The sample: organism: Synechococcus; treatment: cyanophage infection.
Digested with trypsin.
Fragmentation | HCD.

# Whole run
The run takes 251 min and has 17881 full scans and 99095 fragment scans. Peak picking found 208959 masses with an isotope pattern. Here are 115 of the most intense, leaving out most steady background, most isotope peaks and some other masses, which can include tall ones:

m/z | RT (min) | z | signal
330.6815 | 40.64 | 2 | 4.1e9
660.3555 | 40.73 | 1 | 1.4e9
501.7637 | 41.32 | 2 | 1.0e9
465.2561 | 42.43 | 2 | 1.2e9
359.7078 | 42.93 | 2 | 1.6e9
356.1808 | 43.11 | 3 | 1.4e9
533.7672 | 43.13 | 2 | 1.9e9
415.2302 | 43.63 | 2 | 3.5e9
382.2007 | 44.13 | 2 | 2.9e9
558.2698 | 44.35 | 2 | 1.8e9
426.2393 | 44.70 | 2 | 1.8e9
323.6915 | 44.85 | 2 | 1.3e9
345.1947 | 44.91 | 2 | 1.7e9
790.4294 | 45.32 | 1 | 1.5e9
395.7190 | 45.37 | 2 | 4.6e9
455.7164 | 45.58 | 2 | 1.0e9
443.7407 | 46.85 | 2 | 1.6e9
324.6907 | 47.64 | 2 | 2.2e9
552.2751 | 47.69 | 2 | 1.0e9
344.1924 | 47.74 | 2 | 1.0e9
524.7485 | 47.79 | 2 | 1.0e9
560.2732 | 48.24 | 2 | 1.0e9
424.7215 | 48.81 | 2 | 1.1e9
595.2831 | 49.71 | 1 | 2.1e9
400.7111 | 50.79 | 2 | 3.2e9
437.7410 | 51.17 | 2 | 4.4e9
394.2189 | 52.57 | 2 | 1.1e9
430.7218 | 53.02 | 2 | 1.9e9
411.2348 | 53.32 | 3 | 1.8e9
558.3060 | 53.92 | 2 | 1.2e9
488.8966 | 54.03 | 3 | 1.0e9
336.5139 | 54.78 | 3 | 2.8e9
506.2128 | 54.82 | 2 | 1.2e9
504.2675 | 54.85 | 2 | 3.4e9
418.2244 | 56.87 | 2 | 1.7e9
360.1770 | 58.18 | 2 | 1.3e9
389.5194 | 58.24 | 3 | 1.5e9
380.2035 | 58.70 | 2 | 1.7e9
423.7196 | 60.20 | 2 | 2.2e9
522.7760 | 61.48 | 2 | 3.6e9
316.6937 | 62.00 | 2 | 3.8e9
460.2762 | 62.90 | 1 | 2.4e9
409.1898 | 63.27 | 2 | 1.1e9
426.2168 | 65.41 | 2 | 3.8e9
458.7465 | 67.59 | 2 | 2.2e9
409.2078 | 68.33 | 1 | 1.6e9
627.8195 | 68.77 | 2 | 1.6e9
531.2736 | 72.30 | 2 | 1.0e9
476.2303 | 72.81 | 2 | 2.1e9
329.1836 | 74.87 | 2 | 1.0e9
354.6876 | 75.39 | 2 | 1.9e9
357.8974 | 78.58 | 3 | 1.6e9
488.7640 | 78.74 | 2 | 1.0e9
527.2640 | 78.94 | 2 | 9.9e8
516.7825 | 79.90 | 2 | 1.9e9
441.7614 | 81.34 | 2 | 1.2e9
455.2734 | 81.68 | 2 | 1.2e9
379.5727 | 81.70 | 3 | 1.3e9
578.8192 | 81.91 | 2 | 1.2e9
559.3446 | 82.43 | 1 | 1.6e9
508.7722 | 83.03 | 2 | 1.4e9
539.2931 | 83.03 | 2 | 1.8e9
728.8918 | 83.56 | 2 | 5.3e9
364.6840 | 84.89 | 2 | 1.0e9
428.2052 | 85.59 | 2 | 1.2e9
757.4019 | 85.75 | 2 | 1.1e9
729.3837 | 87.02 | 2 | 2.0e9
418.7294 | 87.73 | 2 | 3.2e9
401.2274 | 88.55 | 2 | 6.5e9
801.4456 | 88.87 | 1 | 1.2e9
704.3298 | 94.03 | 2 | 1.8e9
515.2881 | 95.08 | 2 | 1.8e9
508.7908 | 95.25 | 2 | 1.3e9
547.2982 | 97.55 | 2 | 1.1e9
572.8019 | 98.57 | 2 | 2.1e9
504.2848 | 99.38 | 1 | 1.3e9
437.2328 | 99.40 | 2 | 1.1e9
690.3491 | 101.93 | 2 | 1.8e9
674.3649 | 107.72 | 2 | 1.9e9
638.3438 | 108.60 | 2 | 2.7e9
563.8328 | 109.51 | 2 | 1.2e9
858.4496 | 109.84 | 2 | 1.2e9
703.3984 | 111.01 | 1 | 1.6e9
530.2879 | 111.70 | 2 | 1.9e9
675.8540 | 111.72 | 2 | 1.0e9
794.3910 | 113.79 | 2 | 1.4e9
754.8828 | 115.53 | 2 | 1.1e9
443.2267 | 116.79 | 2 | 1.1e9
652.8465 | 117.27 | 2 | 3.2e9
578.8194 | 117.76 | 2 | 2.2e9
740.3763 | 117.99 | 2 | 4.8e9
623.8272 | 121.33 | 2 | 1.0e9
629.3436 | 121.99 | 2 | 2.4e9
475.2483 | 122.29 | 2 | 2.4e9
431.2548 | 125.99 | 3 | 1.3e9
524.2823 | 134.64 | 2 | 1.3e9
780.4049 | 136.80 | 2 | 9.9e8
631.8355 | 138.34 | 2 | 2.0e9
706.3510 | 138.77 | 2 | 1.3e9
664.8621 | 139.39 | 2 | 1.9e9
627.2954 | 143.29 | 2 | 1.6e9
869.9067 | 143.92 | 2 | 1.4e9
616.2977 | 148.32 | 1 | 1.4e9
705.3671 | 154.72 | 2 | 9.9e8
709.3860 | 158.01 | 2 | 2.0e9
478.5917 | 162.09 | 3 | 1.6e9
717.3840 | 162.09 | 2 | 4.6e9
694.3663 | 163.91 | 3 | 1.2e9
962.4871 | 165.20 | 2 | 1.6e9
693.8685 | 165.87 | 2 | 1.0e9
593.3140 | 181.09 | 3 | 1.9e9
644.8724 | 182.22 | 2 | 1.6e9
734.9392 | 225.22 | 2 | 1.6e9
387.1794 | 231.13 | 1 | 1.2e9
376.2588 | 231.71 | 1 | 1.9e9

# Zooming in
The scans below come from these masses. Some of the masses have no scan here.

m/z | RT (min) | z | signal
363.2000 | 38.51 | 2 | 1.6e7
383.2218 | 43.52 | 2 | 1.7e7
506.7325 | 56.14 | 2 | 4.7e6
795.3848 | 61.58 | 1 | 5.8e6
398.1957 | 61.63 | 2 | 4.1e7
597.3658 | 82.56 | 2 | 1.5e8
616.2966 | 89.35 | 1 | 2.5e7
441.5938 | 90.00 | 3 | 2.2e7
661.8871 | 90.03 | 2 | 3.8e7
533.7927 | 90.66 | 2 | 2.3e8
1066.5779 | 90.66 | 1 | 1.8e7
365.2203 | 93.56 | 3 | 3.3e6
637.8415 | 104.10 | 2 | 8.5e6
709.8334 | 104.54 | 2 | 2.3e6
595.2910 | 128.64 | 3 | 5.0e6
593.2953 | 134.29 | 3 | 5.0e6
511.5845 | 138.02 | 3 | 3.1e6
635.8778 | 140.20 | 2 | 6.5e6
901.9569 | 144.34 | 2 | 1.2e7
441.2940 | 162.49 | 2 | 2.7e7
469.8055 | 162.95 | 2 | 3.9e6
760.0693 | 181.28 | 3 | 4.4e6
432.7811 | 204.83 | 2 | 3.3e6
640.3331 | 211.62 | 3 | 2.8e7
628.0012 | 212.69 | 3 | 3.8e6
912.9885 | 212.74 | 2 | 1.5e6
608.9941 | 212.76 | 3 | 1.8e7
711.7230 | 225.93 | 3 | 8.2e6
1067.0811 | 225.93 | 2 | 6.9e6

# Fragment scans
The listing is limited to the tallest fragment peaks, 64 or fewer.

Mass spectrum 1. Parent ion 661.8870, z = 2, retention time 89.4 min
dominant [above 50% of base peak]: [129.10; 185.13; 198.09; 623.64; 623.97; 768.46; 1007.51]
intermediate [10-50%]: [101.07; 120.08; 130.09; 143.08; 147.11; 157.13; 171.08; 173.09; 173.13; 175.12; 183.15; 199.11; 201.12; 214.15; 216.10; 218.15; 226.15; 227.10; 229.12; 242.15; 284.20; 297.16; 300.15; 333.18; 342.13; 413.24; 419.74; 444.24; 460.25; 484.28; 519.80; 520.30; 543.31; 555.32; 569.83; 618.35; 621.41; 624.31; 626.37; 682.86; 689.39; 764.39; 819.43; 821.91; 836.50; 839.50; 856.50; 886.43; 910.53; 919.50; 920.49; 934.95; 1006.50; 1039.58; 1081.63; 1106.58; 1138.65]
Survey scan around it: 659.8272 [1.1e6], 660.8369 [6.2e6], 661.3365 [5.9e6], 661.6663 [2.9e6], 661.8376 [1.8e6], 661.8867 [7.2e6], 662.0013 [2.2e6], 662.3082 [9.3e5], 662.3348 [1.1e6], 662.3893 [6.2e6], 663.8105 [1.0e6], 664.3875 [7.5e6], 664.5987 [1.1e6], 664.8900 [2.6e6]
ID: ALVEAAPKPIKEG, 99%
Fragment assignments: 157.13 [a2], 185.13 [b2], 284.20 [b3], 300.15 [int(VEA)], 333.18 [y3], 413.24 [b4], 484.28 [b5], 520.30 [y10(2+)], 543.31 [y5], 569.83 [y11(2+)], 626.37 [y12(2+)], 768.46 [y7], 839.50 [y8], 910.53 [y9], 1039.58 [y10], 1138.65 [y11]

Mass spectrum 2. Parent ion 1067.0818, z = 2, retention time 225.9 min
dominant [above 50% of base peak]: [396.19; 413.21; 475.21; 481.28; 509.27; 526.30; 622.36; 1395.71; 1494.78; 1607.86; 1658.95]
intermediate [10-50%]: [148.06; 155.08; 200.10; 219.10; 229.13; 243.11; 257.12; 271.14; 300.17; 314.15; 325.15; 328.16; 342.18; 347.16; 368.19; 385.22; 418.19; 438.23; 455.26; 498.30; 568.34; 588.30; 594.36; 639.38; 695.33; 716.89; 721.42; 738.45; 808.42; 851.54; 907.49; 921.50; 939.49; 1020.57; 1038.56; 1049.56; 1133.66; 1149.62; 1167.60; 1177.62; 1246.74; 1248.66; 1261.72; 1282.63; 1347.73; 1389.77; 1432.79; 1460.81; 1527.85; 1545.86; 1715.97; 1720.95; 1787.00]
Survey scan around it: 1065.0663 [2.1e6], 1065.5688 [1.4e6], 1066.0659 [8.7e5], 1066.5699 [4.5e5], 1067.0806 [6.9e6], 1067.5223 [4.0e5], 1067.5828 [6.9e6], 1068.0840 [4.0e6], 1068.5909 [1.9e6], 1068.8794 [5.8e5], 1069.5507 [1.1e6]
ID: AAGNVILVIDEVHTLIGAGAAE, 99%
Fragment assignments: 148.06 [y1], 200.10 [b3], 219.10 [y2], 243.11 [int(AGN)], 257.12 [int(GAGA)], 271.14 [int(GNV)], 314.15 [b4], 342.18 [int(AGNV)], 347.16 [y4], 385.22 [a5], 396.19 [b5-NH3], 413.21 [b5], 418.19 [y5], 475.21 [y6], 498.30 [a6], 509.27 [b6-NH3], 526.30 [b6], 588.30 [y7], 622.36 [b7-NH3], 639.38 [b7], 716.89 [b14(2+)], 721.42 [b8-NH3], 738.45 [b8], 851.54 [b9], 939.49 [y10], 1038.56 [y11], 1167.60 [y12], 1282.63 [y13], 1395.71 [y14], 1432.79 [b14], 1494.78 [y15], 1527.85 [b15-H2O], 1545.86 [b15], 1607.86 [y16], 1658.95 [b16], 1715.97 [b17], 1720.95 [y17], 1787.00 [b18]

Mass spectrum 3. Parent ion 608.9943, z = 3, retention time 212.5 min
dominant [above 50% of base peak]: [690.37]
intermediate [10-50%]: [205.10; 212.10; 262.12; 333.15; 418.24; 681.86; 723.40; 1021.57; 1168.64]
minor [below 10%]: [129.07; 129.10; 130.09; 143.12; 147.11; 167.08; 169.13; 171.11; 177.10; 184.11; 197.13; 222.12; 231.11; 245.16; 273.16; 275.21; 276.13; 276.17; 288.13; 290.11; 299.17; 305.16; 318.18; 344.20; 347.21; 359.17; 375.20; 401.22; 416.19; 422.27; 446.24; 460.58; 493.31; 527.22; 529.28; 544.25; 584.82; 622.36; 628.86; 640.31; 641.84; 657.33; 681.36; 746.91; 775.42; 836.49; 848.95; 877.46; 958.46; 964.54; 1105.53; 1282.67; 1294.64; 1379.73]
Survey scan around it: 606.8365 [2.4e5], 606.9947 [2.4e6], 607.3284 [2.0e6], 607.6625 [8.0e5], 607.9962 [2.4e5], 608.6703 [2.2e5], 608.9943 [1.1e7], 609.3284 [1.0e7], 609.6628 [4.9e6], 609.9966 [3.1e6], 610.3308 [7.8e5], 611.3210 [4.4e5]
ID: AGFGLPNFGQLTEAFKK, 99%
Fragment assignments: 129.07 [b2], 129.10 [y1-H2O], 130.09 [y1-NH3], 143.12 [int(GL-CO)], 147.11 [y1], 171.11 [int(GL)], 177.10 [int(GF-CO)], 184.11 [int(PN-CO)], 205.10 [int(GF)], 212.10 [int(PN)], 262.12 [int(NF)], 275.21 [y2], 276.13 [b3], 276.17 [int(FK)], 299.17 [int(GQL)], 305.16 [a4], 318.18 [int(FGL)], 333.15 [b4], 347.21 [int(AFK)], 359.17 [int(PNF)], 375.20 [int(GFGL)], 416.19 [int(PNFG)], 418.24 [a5], 422.27 [y3], 446.24 [b5], 493.31 [y4], 544.25 [int(PNFGQ)], 584.82 [y10(2+)], 622.36 [y5], 640.31 [b7-NH3], 641.84 [y11(2+)], 657.33 [b7], 681.36 [y12-H2O(2+)], 681.86 [y12-NH3(2+)], 690.37 [y12(2+)], 723.40 [y6], 746.91 [y13(2+)], 775.42 [y14(2+)], 836.49 [y7], 848.95 [y15(2+)], 877.46 [y16(2+)], 964.54 [y8], 1021.57 [y9], 1168.64 [y10], 1282.67 [y11], 1379.73 [y12]

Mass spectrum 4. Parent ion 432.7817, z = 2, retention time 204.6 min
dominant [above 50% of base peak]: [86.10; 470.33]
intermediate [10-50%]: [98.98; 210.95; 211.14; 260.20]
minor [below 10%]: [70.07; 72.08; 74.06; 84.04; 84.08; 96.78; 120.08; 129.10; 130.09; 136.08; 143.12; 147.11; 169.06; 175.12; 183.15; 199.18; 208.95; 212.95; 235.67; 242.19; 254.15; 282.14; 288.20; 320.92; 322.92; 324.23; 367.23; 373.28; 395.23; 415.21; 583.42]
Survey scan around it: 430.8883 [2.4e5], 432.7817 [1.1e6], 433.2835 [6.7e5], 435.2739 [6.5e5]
ID: (pyro)-QGILPLLK, 99%
Fragment assignments: 70.07 [imm. P], 84.04 [a1], 84.08 [imm. K-NH3], 86.10 [imm. L/I], 129.10 [y1-H2O], 130.09 [y1-NH3], 147.11 [y1], 169.06 [b2], 183.15 [int(LP-CO)], 211.14 [int(LP)], 235.67 [y4(2+)], 242.19 [y2-H2O], 254.15 [a3], 260.20 [y2], 282.14 [b3], 324.23 [int(ILP)], 367.23 [a4], 373.28 [y3], 395.23 [b4], 470.33 [y4], 583.42 [y5]

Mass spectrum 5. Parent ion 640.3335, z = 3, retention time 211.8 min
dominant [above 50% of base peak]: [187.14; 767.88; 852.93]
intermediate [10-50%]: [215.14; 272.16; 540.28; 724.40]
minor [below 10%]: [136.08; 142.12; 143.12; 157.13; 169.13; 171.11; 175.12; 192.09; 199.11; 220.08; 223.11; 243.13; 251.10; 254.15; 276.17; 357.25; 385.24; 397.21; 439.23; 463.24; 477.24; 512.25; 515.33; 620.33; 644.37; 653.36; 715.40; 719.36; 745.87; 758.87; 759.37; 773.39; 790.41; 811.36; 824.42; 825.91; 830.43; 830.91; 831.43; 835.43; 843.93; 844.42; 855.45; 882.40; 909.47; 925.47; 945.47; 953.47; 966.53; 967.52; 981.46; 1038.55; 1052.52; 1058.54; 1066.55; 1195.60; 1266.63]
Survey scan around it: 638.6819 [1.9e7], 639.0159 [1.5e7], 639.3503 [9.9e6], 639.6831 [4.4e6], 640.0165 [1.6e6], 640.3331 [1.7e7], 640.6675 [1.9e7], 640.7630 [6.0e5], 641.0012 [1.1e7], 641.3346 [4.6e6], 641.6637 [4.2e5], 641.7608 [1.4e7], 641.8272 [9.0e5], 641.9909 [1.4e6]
ID: not identified

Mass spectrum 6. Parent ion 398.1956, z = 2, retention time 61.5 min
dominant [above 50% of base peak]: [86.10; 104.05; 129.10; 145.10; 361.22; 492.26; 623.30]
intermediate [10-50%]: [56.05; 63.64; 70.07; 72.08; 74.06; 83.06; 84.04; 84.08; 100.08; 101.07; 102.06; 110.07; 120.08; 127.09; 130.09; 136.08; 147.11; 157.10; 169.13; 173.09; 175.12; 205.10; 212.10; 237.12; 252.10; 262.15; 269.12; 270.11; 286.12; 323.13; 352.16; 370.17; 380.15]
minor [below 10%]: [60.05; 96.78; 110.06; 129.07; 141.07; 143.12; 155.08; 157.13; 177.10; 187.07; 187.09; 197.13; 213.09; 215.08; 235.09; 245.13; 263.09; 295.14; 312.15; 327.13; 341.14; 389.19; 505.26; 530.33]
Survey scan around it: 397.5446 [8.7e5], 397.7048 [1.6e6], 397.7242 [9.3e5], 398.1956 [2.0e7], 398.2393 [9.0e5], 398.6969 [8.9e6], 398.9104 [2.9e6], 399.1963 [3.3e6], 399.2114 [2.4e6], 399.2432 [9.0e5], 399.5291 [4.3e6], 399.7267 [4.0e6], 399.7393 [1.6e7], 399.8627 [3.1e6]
ID: ATMMVSR, 98%
Fragment assignments: 60.05 [imm. S], 72.08 [imm. V], 74.06 [imm. T], 104.05 [imm. M], 145.10 [a2], 155.08 [b2-H2O], 173.09 [b2], 175.12 [y1], 245.13 [y2-NH3], 262.15 [y2], 286.12 [b3-H2O], 312.15 [y5(2+)], 361.22 [y3], 389.19 [p-H2O(2+)], 492.26 [y4], 623.30 [y5]

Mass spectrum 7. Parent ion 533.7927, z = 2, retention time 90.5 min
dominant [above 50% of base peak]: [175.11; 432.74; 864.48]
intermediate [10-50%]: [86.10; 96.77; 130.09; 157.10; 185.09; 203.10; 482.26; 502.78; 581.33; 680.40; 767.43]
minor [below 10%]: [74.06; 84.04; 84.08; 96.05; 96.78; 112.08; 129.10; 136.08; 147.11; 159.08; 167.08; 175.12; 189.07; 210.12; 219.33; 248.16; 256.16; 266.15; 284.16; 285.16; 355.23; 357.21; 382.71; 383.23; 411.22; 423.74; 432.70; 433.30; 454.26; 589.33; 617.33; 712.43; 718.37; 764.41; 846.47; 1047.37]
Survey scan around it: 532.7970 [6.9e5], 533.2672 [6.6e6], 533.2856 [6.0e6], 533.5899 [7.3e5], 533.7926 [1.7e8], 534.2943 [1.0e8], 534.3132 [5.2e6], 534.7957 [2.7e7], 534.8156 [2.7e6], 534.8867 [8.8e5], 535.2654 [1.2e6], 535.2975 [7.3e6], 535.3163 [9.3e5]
ID: TTPSVVAYTK, 99%
Fragment assignments: 74.06 [a1], 84.08 [imm. K-NH3], 129.10 [y1-H2O], 130.09 [y1-NH3], 136.08 [imm. Y], 147.11 [y1], 175.11 [a2], 185.09 [b2-H2O], 203.10 [b2], 248.16 [y2], 266.15 [int(PSV-H2O)], 284.16 [int(PSV)], 357.21 [int(SVVA)], 383.23 [int(PSVV)], 411.22 [y3], 423.74 [y8-H2O(2+)], 432.74 [y8(2+)], 454.26 [int(PSVVA)], 482.26 [y4], 581.33 [y5], 617.33 [int(PSVVAY)], 680.40 [y6], 767.43 [y7], 846.47 [y8-H2O], 864.48 [y8]

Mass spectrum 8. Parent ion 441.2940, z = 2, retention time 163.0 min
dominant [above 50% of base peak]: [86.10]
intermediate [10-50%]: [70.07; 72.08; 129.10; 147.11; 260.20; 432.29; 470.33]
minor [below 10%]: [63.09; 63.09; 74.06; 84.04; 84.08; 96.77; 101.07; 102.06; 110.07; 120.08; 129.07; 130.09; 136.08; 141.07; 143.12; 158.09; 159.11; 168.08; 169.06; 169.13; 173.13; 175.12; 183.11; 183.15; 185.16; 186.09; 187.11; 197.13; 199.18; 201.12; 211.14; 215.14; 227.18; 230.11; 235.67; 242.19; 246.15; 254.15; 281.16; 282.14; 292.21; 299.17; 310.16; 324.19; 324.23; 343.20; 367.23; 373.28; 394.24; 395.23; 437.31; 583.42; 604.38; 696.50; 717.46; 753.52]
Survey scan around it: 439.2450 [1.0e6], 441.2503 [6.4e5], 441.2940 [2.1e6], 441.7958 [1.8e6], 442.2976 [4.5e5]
Compared with scan 4, this peptide measures about 17.02 Da heavier. Recurring here: that scan's y1, y2, y3, y4, y4(2+) and y5. Shifted by that mass: that scan's b2 to 186.09, b3 to 299.17.
ID: QGILPLLK, 99%
Fragment assignments: 70.07 [imm. P], 84.04 [imm. Q-NH3], 84.08 [imm. K-NH3], 86.10 [imm. L/I], 101.07 [a1], 129.10 [y1-H2O], 130.09 [y1-NH3], 147.11 [y1], 158.09 [a2], 168.08 [b2-H2O], 169.06 [b2-NH3], 183.15 [int(LP-CO)], 186.09 [b2], 199.18 [int(IL-CO)], 211.14 [int(LP)], 227.18 [int(IL)], 235.67 [y4(2+)], 242.19 [y2-H2O], 260.20 [y2], 281.16 [b3-H2O], 282.14 [b3-NH3], 292.21 [y5(2+)], 299.17 [b3], 324.23 [int(ILP)], 373.28 [y3], 394.24 [b4-H2O], 432.29 [p-H2O(2+)], 437.31 [int(ILPL)], 470.33 [y4], 583.42 [y5], 604.38 [b6-H2O], 696.50 [y6], 717.46 [b7-H2O], 753.52 [y7]

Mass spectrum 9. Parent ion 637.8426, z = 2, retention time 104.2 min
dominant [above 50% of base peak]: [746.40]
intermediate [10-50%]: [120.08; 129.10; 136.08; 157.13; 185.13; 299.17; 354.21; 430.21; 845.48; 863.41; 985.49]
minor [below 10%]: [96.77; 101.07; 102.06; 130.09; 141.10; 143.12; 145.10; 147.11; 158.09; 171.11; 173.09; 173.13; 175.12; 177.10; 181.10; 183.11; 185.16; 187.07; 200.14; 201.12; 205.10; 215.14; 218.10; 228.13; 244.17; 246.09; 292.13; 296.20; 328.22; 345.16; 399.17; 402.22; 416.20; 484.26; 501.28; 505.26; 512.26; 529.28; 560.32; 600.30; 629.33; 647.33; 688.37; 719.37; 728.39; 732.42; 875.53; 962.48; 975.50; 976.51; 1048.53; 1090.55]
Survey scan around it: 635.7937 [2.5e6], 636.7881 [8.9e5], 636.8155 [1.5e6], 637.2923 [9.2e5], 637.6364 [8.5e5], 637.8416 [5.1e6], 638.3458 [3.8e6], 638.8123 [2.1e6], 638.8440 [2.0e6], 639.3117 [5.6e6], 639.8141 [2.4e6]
ID: ALNMVPTTTGAAK, 90%
Fragment assignments: 129.10 [y1-H2O], 130.09 [y1-NH3], 147.11 [y1], 157.13 [a2], 185.13 [b2], 200.14 [y2-H2O], 201.12 [y2-NH3], 218.10 [int(NM-CO)], 228.13 [int(LN)], 246.09 [int(NM)], 299.17 [b3], 345.16 [int(NMV)], 402.22 [a4], 430.21 [b4], 501.28 [a5], 529.28 [b5], 629.33 [p-NH3(2+)], 728.39 [y8-H2O], 746.40 [y8], 845.48 [y9], 976.51 [y10], 1090.55 [y11]

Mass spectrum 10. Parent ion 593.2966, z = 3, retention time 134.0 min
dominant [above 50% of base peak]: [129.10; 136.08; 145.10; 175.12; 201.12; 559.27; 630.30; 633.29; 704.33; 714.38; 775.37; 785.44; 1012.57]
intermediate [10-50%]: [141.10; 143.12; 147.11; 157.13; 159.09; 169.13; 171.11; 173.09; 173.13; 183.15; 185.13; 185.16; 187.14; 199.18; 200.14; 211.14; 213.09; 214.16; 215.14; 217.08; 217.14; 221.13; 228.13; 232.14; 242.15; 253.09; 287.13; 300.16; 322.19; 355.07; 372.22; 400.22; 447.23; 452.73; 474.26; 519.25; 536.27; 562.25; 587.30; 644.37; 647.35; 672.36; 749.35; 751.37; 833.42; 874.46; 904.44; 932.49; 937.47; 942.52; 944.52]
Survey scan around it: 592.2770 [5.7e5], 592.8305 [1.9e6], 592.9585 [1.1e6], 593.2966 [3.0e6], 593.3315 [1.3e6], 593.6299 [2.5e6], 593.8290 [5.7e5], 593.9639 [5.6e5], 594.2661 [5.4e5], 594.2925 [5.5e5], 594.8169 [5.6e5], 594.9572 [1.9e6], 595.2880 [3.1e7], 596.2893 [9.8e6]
ID: M(ox)KTP(ox)LTEAVAAADSQGR, 70%
Fragment assignments: 175.12 [y1], 232.14 [y2], 242.15 [int(AVA)], 300.16 [int(EAV)], 447.23 [y4], 452.73 [b8(2+)], 562.25 [y5], 633.29 [y6], 704.33 [y7], 775.37 [y8], 904.44 [b8]

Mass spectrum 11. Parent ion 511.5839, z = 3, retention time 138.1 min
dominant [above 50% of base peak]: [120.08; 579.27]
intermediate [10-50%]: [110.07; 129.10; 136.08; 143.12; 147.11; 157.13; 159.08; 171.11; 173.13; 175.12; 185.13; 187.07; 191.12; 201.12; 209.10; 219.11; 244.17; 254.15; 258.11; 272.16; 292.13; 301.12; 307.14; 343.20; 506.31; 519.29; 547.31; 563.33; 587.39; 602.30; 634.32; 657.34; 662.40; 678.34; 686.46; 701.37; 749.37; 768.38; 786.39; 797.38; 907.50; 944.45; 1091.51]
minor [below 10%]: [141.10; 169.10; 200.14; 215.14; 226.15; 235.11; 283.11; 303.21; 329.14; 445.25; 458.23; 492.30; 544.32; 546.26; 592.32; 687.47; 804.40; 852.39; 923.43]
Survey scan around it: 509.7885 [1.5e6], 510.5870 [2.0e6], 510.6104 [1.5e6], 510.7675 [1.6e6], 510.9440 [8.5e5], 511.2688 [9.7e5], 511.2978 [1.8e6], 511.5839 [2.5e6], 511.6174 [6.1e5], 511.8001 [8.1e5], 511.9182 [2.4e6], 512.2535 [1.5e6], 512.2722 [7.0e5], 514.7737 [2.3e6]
ID: LADAAFFYDTDRK, 99%
Fragment assignments: 120.08 [imm. F], 129.10 [y1-H2O], 136.08 [imm. Y], 147.11 [y1], 157.13 [a2], 185.13 [b2], 258.11 [int(ADA)], 272.16 [a3], 303.21 [y2], 329.14 [int(ADAA)], 519.29 [y4], 546.26 [y8(2+)], 634.32 [y5], 797.38 [y6], 944.45 [y7], 1091.51 [y8]

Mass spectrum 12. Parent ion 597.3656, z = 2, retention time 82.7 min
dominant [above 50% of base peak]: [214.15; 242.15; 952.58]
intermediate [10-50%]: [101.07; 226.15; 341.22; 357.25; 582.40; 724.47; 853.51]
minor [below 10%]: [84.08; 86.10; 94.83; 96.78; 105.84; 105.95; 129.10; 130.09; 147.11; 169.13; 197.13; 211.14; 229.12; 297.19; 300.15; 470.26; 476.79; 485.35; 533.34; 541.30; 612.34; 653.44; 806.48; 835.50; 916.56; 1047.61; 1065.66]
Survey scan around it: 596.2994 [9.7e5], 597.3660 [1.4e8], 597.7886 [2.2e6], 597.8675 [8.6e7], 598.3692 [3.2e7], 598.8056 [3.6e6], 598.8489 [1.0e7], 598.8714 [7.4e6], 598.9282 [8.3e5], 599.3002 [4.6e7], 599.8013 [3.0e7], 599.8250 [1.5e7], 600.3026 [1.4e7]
ID: (cam)-ALVEAAPKPIK, 80%
Fragment assignments: 84.08 [imm. K-NH3], 86.10 [imm. L/I], 101.07 [a1], 129.10 [y1-H2O], 130.09 [y1-NH3], 147.11 [y1], 211.14 [int(PI)], 214.15 [a2], 226.15 [int(PK)], 229.12 [int(VE)], 242.15 [b2], 297.19 [int(APK)], 300.15 [int(VEA)], 341.22 [b3], 357.25 [y3], 470.26 [b4], 476.79 [y9(2+)], 485.35 [y4], 533.34 [y10(2+)], 541.30 [b5], 582.40 [y5], 612.34 [b6], 653.44 [y6], 724.47 [y7], 835.50 [y8-H2O], 853.51 [y8], 952.58 [y9], 1047.61 [b10], 1065.66 [y10]

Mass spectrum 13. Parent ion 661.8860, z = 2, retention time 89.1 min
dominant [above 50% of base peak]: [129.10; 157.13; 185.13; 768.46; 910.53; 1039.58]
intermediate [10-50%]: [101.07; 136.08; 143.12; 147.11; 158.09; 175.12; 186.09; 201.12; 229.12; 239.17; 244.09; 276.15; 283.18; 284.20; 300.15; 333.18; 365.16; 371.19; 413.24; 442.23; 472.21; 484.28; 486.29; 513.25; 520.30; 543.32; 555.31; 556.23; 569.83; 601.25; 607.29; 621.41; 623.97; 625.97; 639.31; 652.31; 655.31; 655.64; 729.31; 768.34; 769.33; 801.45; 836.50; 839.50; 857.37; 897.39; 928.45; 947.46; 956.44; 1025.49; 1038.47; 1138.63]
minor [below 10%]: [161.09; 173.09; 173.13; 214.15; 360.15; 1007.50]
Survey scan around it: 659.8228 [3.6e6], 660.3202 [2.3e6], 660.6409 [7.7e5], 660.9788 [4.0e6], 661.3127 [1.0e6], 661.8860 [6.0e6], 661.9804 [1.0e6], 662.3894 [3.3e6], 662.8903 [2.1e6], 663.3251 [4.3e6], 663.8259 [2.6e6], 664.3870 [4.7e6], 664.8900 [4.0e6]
Same precursor as scan 1 and at about the same time. Recurring here: scan 1's y5, y7, y8, y9, y10, y10(2+), y11 and y11(2+).
ID: ALVEAAPKPIKEG, 99%
Fragment assignments: 157.13 [a2], 185.13 [b2], 201.12 [int(VE-CO)], 229.12 [int(VE)], 284.20 [b3], 300.15 [int(VEA)], 333.18 [y3], 371.19 [int(VEAA)], 413.24 [b4], 484.28 [b5], 520.30 [y10(2+)], 543.32 [y5], 555.31 [b6], 569.83 [y11(2+)], 768.46 [y7], 839.50 [y8], 910.53 [y9], 1039.58 [y10], 1138.63 [y11]

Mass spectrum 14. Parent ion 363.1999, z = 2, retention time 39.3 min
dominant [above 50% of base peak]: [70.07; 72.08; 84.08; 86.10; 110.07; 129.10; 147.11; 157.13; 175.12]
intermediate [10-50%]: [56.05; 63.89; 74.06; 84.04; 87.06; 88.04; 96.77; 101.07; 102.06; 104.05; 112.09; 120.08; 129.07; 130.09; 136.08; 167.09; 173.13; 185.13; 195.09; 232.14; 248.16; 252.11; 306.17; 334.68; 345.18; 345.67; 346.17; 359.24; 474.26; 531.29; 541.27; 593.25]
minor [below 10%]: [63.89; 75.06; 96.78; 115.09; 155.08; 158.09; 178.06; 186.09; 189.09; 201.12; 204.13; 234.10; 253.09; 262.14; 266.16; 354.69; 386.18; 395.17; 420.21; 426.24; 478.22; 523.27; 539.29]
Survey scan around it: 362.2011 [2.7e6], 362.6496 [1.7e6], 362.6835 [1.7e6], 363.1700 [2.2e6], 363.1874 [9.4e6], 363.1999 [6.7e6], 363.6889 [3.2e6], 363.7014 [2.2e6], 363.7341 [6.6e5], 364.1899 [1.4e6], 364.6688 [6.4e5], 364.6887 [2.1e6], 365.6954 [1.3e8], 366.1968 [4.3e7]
ID: no confident match

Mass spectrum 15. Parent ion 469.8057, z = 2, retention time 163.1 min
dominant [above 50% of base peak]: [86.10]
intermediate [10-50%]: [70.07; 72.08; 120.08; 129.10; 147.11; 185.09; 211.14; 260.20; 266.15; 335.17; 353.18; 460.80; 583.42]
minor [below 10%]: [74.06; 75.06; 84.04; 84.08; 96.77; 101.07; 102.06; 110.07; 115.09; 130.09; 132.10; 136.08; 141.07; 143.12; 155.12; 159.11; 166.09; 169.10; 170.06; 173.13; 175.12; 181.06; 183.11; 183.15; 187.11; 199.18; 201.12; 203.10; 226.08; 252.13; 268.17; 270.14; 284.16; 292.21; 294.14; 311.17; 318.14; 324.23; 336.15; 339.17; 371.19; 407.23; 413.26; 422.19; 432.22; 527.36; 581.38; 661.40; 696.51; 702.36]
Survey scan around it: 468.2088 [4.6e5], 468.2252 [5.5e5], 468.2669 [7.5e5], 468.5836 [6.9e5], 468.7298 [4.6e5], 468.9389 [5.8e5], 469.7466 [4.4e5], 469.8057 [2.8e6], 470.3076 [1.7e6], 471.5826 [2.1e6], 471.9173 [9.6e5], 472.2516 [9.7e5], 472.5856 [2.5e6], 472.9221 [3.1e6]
ID: (cam)-QGILPLLK, 45%
Fragment assignments: 70.07 [imm. P], 84.04 [imm. Q-NH3], 84.08 [imm. K-NH3], 86.10 [imm. L/I], 101.07 [imm. Q], 129.10 [y1-H2O], 130.09 [y1-NH3], 147.11 [y1], 226.08 [b2-NH3], 260.20 [y2], 292.21 [y5(2+)], 324.23 [int(ILP)], 339.17 [b3-NH3], 460.80 [p-H2O(2+)], 583.42 [y5], 661.40 [b6-H2O], 696.51 [y6]

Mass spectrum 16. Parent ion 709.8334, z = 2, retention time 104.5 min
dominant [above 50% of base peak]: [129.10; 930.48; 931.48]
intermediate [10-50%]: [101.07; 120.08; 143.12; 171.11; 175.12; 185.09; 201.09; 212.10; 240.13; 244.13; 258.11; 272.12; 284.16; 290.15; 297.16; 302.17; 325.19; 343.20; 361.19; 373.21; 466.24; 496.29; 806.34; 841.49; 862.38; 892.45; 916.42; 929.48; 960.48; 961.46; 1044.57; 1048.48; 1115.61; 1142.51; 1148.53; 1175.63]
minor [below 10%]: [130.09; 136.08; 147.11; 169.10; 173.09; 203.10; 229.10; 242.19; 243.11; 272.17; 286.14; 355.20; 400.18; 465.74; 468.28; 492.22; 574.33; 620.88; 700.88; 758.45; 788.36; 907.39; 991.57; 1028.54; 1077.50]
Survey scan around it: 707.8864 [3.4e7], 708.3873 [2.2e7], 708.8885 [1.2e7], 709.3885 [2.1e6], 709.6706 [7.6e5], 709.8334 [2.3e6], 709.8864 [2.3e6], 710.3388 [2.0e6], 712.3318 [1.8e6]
ID: AEGISVEDDAVDAK, 85%
Fragment assignments: 129.10 [y1-H2O], 130.09 [y1-NH3], 147.11 [y1], 173.09 [a2], 201.09 [b2], 258.11 [b3], 862.38 [y8], 1048.48 [y10]

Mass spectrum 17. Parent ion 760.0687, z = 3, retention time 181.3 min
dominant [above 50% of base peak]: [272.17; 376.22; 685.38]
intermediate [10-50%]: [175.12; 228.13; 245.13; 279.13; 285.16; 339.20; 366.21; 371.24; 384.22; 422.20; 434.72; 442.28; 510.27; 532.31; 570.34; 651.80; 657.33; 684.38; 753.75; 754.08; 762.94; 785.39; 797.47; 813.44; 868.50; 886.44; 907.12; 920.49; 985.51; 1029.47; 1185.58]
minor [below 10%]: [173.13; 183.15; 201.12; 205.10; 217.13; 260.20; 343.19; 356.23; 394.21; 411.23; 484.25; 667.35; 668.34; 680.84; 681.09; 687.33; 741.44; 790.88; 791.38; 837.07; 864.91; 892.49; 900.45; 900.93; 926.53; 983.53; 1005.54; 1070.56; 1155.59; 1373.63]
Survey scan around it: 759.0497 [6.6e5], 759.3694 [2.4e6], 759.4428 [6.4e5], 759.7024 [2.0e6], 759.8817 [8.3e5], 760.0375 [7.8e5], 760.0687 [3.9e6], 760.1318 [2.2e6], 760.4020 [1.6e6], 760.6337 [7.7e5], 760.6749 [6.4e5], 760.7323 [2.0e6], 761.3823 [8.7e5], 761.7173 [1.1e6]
ID: GPNGLSLDKLQNDIQPWQVR, 90%
Fragment assignments: 175.12 [y1], 285.16 [int(NGL)], 339.20 [int(IQP)], 343.19 [y5(2+)], 422.20 [b5-NH3], 668.34 [b13-NH3(2+)], 685.38 [y5], 813.44 [y6], 920.49 [y15(2+)], 926.53 [y7], 1005.54 [y17(2+)], 1155.59 [y9]

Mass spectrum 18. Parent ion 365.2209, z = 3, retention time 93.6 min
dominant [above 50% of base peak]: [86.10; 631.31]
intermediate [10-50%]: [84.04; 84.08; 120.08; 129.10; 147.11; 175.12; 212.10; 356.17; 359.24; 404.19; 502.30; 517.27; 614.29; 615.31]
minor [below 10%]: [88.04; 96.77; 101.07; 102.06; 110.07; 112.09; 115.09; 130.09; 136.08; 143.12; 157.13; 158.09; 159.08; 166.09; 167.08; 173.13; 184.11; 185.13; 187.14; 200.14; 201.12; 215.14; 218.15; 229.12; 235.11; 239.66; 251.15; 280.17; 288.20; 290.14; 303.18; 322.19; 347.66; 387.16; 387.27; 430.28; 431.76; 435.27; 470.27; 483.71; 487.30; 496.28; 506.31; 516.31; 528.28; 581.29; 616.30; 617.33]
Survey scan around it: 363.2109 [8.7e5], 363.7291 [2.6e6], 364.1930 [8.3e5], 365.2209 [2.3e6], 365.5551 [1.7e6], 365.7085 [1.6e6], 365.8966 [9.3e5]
ID: ALHLATQAIR, 98%
Fragment assignments: 84.04 [imm. Q-NH3], 86.10 [imm. L/I], 101.07 [imm. Q], 110.07 [imm. H], 112.09 [imm. R-NH3], 157.13 [a2], 158.09 [y1-NH3], 175.12 [y1], 185.13 [b2], 288.20 [y2], 322.19 [b3], 359.24 [y3], 435.27 [b4], 470.27 [y4-NH3], 487.30 [y4], 506.31 [b5]

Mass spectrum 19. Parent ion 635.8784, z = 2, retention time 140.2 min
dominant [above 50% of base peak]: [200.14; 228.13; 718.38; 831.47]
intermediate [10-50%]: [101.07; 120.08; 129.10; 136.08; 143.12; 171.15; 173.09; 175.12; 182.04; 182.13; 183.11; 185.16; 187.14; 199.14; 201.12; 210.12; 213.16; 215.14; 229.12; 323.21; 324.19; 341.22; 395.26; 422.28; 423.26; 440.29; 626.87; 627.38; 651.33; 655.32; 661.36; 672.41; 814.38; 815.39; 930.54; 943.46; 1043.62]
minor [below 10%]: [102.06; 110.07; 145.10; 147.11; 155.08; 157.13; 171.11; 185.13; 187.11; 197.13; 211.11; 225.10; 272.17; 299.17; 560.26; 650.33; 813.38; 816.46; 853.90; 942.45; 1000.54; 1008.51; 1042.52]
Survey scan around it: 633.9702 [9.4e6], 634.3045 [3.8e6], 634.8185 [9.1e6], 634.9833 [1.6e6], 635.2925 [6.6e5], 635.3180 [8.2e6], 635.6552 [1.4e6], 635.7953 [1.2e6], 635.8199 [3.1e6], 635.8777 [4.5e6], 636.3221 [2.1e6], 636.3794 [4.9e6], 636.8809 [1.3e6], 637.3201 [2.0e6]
ID: QVLVLGGTGTLGR, 99%
Fragment assignments: 101.07 [a1], 143.12 [int(LG-CO)], 171.11 [int(LG)], 175.12 [y1], 185.16 [int(VL-CO)], 187.14 [int(TL-CO)], 197.13 [int(TL-H2O)], 200.14 [a2], 210.12 [b2-H2O], 211.11 [b2-NH3], 213.16 [int(VL)], 215.14 [int(TL)], 228.13 [b2], 323.21 [b3-H2O], 324.19 [b3-NH3], 341.22 [b3], 422.28 [b4-H2O], 423.26 [b4-NH3], 440.29 [b4], 626.87 [p-H2O(2+)], 661.36 [y7], 718.38 [y8], 831.47 [y9], 930.54 [y10], 1043.62 [y11]

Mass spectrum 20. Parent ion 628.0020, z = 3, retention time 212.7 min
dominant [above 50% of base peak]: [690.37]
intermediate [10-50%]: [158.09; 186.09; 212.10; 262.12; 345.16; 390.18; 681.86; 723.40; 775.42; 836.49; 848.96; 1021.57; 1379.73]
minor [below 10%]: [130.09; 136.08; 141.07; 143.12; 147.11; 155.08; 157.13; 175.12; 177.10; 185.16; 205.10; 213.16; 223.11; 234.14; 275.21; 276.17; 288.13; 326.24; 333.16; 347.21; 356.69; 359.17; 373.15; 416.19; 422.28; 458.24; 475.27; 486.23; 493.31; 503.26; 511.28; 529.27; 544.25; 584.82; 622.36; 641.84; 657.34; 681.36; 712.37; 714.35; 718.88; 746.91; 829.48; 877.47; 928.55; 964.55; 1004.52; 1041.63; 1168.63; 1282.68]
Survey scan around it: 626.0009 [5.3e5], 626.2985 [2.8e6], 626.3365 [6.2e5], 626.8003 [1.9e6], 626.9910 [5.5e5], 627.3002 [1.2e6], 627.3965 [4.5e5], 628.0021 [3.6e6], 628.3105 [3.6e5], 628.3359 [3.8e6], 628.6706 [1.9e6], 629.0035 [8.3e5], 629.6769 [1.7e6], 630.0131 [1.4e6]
Relative to scan 3, this peptide measures about 57.02 Da heavier. Recurring here: that scan's y11, y11(2+), y12, y12(2+), y13(2+), y14(2+), y15(2+) and y16(2+). Moved by the same mass: that scan's b2 to 186.09, b3 to 333.16, b4 to 390.18, b5 to 503.26, b7 to 714.35.
ID: (cam)-AGFGLPNFGQLTEAFKK, 85%
Fragment assignments: 130.09 [y1-NH3], 147.11 [y1], 158.09 [a2], 177.10 [int(GF-CO)], 186.09 [b2], 205.10 [int(GF)], 212.10 [int(PN)], 262.12 [int(NF)], 275.21 [y2], 276.17 [int(FK)], 333.16 [b3], 347.21 [int(AFK)], 359.17 [int(PNF)], 390.18 [b4], 416.19 [int(PNFG)], 422.28 [y3], 475.27 [a5], 493.31 [y4], 503.26 [b5], 511.28 [y9(2+)], 544.25 [int(PNFGQ)], 584.82 [y10(2+)], 622.36 [y5], 641.84 [y11(2+)], 657.34 [int(PNFGQL)], 681.36 [y12-H2O(2+)], 681.86 [y12-NH3(2+)], 690.37 [y12(2+)], 714.35 [b7], 723.40 [y6], 746.91 [y13(2+)], 775.42 [y14(2+)], 836.49 [y7], 848.96 [y15(2+)], 877.47 [y16(2+)], 964.55 [y8], 1021.57 [y9], 1168.63 [y10], 1282.68 [y11], 1379.73 [y12]

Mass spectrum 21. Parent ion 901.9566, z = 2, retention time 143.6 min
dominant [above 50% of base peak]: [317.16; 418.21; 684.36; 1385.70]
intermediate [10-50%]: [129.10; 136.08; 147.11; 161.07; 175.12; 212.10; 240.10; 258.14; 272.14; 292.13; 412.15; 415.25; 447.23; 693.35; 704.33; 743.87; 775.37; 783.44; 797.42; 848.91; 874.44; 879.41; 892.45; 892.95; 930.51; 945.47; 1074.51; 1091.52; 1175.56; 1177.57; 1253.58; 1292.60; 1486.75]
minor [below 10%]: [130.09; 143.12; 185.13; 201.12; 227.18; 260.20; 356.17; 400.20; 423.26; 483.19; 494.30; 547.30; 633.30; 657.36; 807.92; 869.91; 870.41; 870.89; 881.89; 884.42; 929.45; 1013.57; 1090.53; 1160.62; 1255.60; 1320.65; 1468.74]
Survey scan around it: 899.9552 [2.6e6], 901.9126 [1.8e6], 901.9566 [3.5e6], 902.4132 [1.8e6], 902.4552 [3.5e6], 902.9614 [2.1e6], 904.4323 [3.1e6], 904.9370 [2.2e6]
ID: (cam)-MKTPLTEAVAAADSQGR, 70% / M(cam)KTPLTEAVAAADSQGR, 15%
Same sequence; the site is what is uncertain.
Fragment assignments for the first candidate: 161.07 [a1], 175.12 [y1], 317.16 [b2], 400.20 [b3-H2O], 418.21 [b3], 447.23 [y4], 633.30 [y6], 693.35 [y14(2+)], 704.33 [y7], 743.87 [y15(2+)], 775.37 [y8], 807.92 [y16(2+)], 874.44 [y9], 892.95 [p-H2O(2+)], 945.47 [y10], 1074.51 [y11], 1175.56 [y12], 1385.70 [y14], 1468.74 [y15-H2O], 1486.75 [y15]

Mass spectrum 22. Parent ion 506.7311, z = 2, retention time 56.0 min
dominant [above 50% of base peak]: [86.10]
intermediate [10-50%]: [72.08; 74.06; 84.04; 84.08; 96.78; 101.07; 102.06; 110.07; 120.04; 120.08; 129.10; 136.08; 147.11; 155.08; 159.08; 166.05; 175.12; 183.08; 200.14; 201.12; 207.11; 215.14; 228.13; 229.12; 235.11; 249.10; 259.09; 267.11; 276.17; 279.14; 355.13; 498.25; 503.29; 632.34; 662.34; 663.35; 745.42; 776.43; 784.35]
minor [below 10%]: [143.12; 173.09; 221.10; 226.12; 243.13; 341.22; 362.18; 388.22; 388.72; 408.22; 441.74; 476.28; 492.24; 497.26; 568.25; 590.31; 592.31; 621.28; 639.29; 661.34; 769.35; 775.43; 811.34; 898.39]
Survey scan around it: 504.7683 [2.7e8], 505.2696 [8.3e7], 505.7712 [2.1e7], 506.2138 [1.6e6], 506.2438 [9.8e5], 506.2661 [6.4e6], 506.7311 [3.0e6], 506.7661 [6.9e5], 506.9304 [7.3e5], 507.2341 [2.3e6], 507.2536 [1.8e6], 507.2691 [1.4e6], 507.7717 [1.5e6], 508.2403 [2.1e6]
ID: VEYETDTR, 80%
Fragment assignments: 72.08 [imm. V], 74.06 [imm. T], 84.04 [imm. E-H2O], 102.06 [imm. E], 136.08 [imm. Y], 175.12 [y1], 201.12 [a2], 229.12 [b2], 276.17 [y2], 492.24 [y4], 621.28 [y5], 784.35 [y6]

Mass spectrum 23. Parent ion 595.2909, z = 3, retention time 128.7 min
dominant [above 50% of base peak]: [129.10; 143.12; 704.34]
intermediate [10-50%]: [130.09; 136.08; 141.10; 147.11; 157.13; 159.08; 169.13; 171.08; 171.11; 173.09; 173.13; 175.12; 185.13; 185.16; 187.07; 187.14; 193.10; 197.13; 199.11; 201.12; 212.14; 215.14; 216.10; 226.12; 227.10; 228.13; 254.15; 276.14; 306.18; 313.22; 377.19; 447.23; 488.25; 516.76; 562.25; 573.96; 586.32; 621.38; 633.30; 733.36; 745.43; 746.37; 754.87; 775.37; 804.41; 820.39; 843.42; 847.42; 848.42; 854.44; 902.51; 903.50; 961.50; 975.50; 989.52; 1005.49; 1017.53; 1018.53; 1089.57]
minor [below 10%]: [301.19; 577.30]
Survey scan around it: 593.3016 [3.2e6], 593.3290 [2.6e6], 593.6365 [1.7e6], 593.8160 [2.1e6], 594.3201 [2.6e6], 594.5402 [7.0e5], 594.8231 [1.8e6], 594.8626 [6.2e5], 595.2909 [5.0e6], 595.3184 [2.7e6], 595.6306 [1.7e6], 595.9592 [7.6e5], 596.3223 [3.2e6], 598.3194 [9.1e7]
ID: M(ox)KTPLTEAVAAADSQGR and a sodium ion in place of a proton (+21.982 Da), position not fixed by the fragments, 90%
Fragment assignments: 175.12 [y1], 212.14 [b2-CH4SO], 276.14 [b2], 377.19 [b3], 447.23 [y4], 562.25 [y5], 573.96 [p-CH4SO(3+)], 633.30 [y6], 704.34 [y7], 746.37 [y15-NH3(2+)], 754.87 [y15(2+)], 775.37 [y8]

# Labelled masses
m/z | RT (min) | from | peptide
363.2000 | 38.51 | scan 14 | no label
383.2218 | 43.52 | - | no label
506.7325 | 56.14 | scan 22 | VEYETDTR (uncertain)
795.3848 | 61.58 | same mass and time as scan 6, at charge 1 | ATMMVSR
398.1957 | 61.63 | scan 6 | ATMMVSR
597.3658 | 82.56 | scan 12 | (cam)-ALVEAAPKPIK (uncertain)
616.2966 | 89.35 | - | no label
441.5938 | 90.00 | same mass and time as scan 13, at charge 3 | ALVEAAPKPIKEG
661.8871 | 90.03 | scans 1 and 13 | ALVEAAPKPIKEG
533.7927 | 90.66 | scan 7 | TTPSVVAYTK
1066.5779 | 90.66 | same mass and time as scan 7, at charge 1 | TTPSVVAYTK
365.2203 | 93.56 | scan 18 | ALHLATQAIR
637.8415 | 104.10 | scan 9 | ALNMVPTTTGAAK
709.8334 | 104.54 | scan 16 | AEGISVEDDAVDAK
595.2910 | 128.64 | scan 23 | M(ox)KTPLTEAVAAADSQGR, carrying a sodium ion in place of a proton (+21.982 Da) at an undetermined site
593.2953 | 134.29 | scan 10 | M(ox)KTP(ox)LTEAVAAADSQGR (uncertain)
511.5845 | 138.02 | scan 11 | LADAAFFYDTDRK
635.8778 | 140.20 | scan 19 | QVLVLGGTGTLGR
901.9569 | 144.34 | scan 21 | (cam)-MKTPLTEAVAAADSQGR (site uncertain)
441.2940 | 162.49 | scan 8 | QGILPLLK
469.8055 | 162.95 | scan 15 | (cam)-QGILPLLK (only a guess)
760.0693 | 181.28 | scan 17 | GPNGLSLDKLQNDIQPWQVR
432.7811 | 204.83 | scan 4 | (pyro)-QGILPLLK
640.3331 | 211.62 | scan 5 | no label
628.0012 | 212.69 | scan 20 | (cam)-AGFGLPNFGQLTEAFKK
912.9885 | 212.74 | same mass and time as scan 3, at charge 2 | AGFGLPNFGQLTEAFKK
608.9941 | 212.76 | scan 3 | AGFGLPNFGQLTEAFKK
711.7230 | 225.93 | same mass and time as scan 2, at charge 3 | AAGNVILVIDEVHTLIGAGAAE
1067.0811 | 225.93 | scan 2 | AAGNVILVIDEVHTLIGAGAAE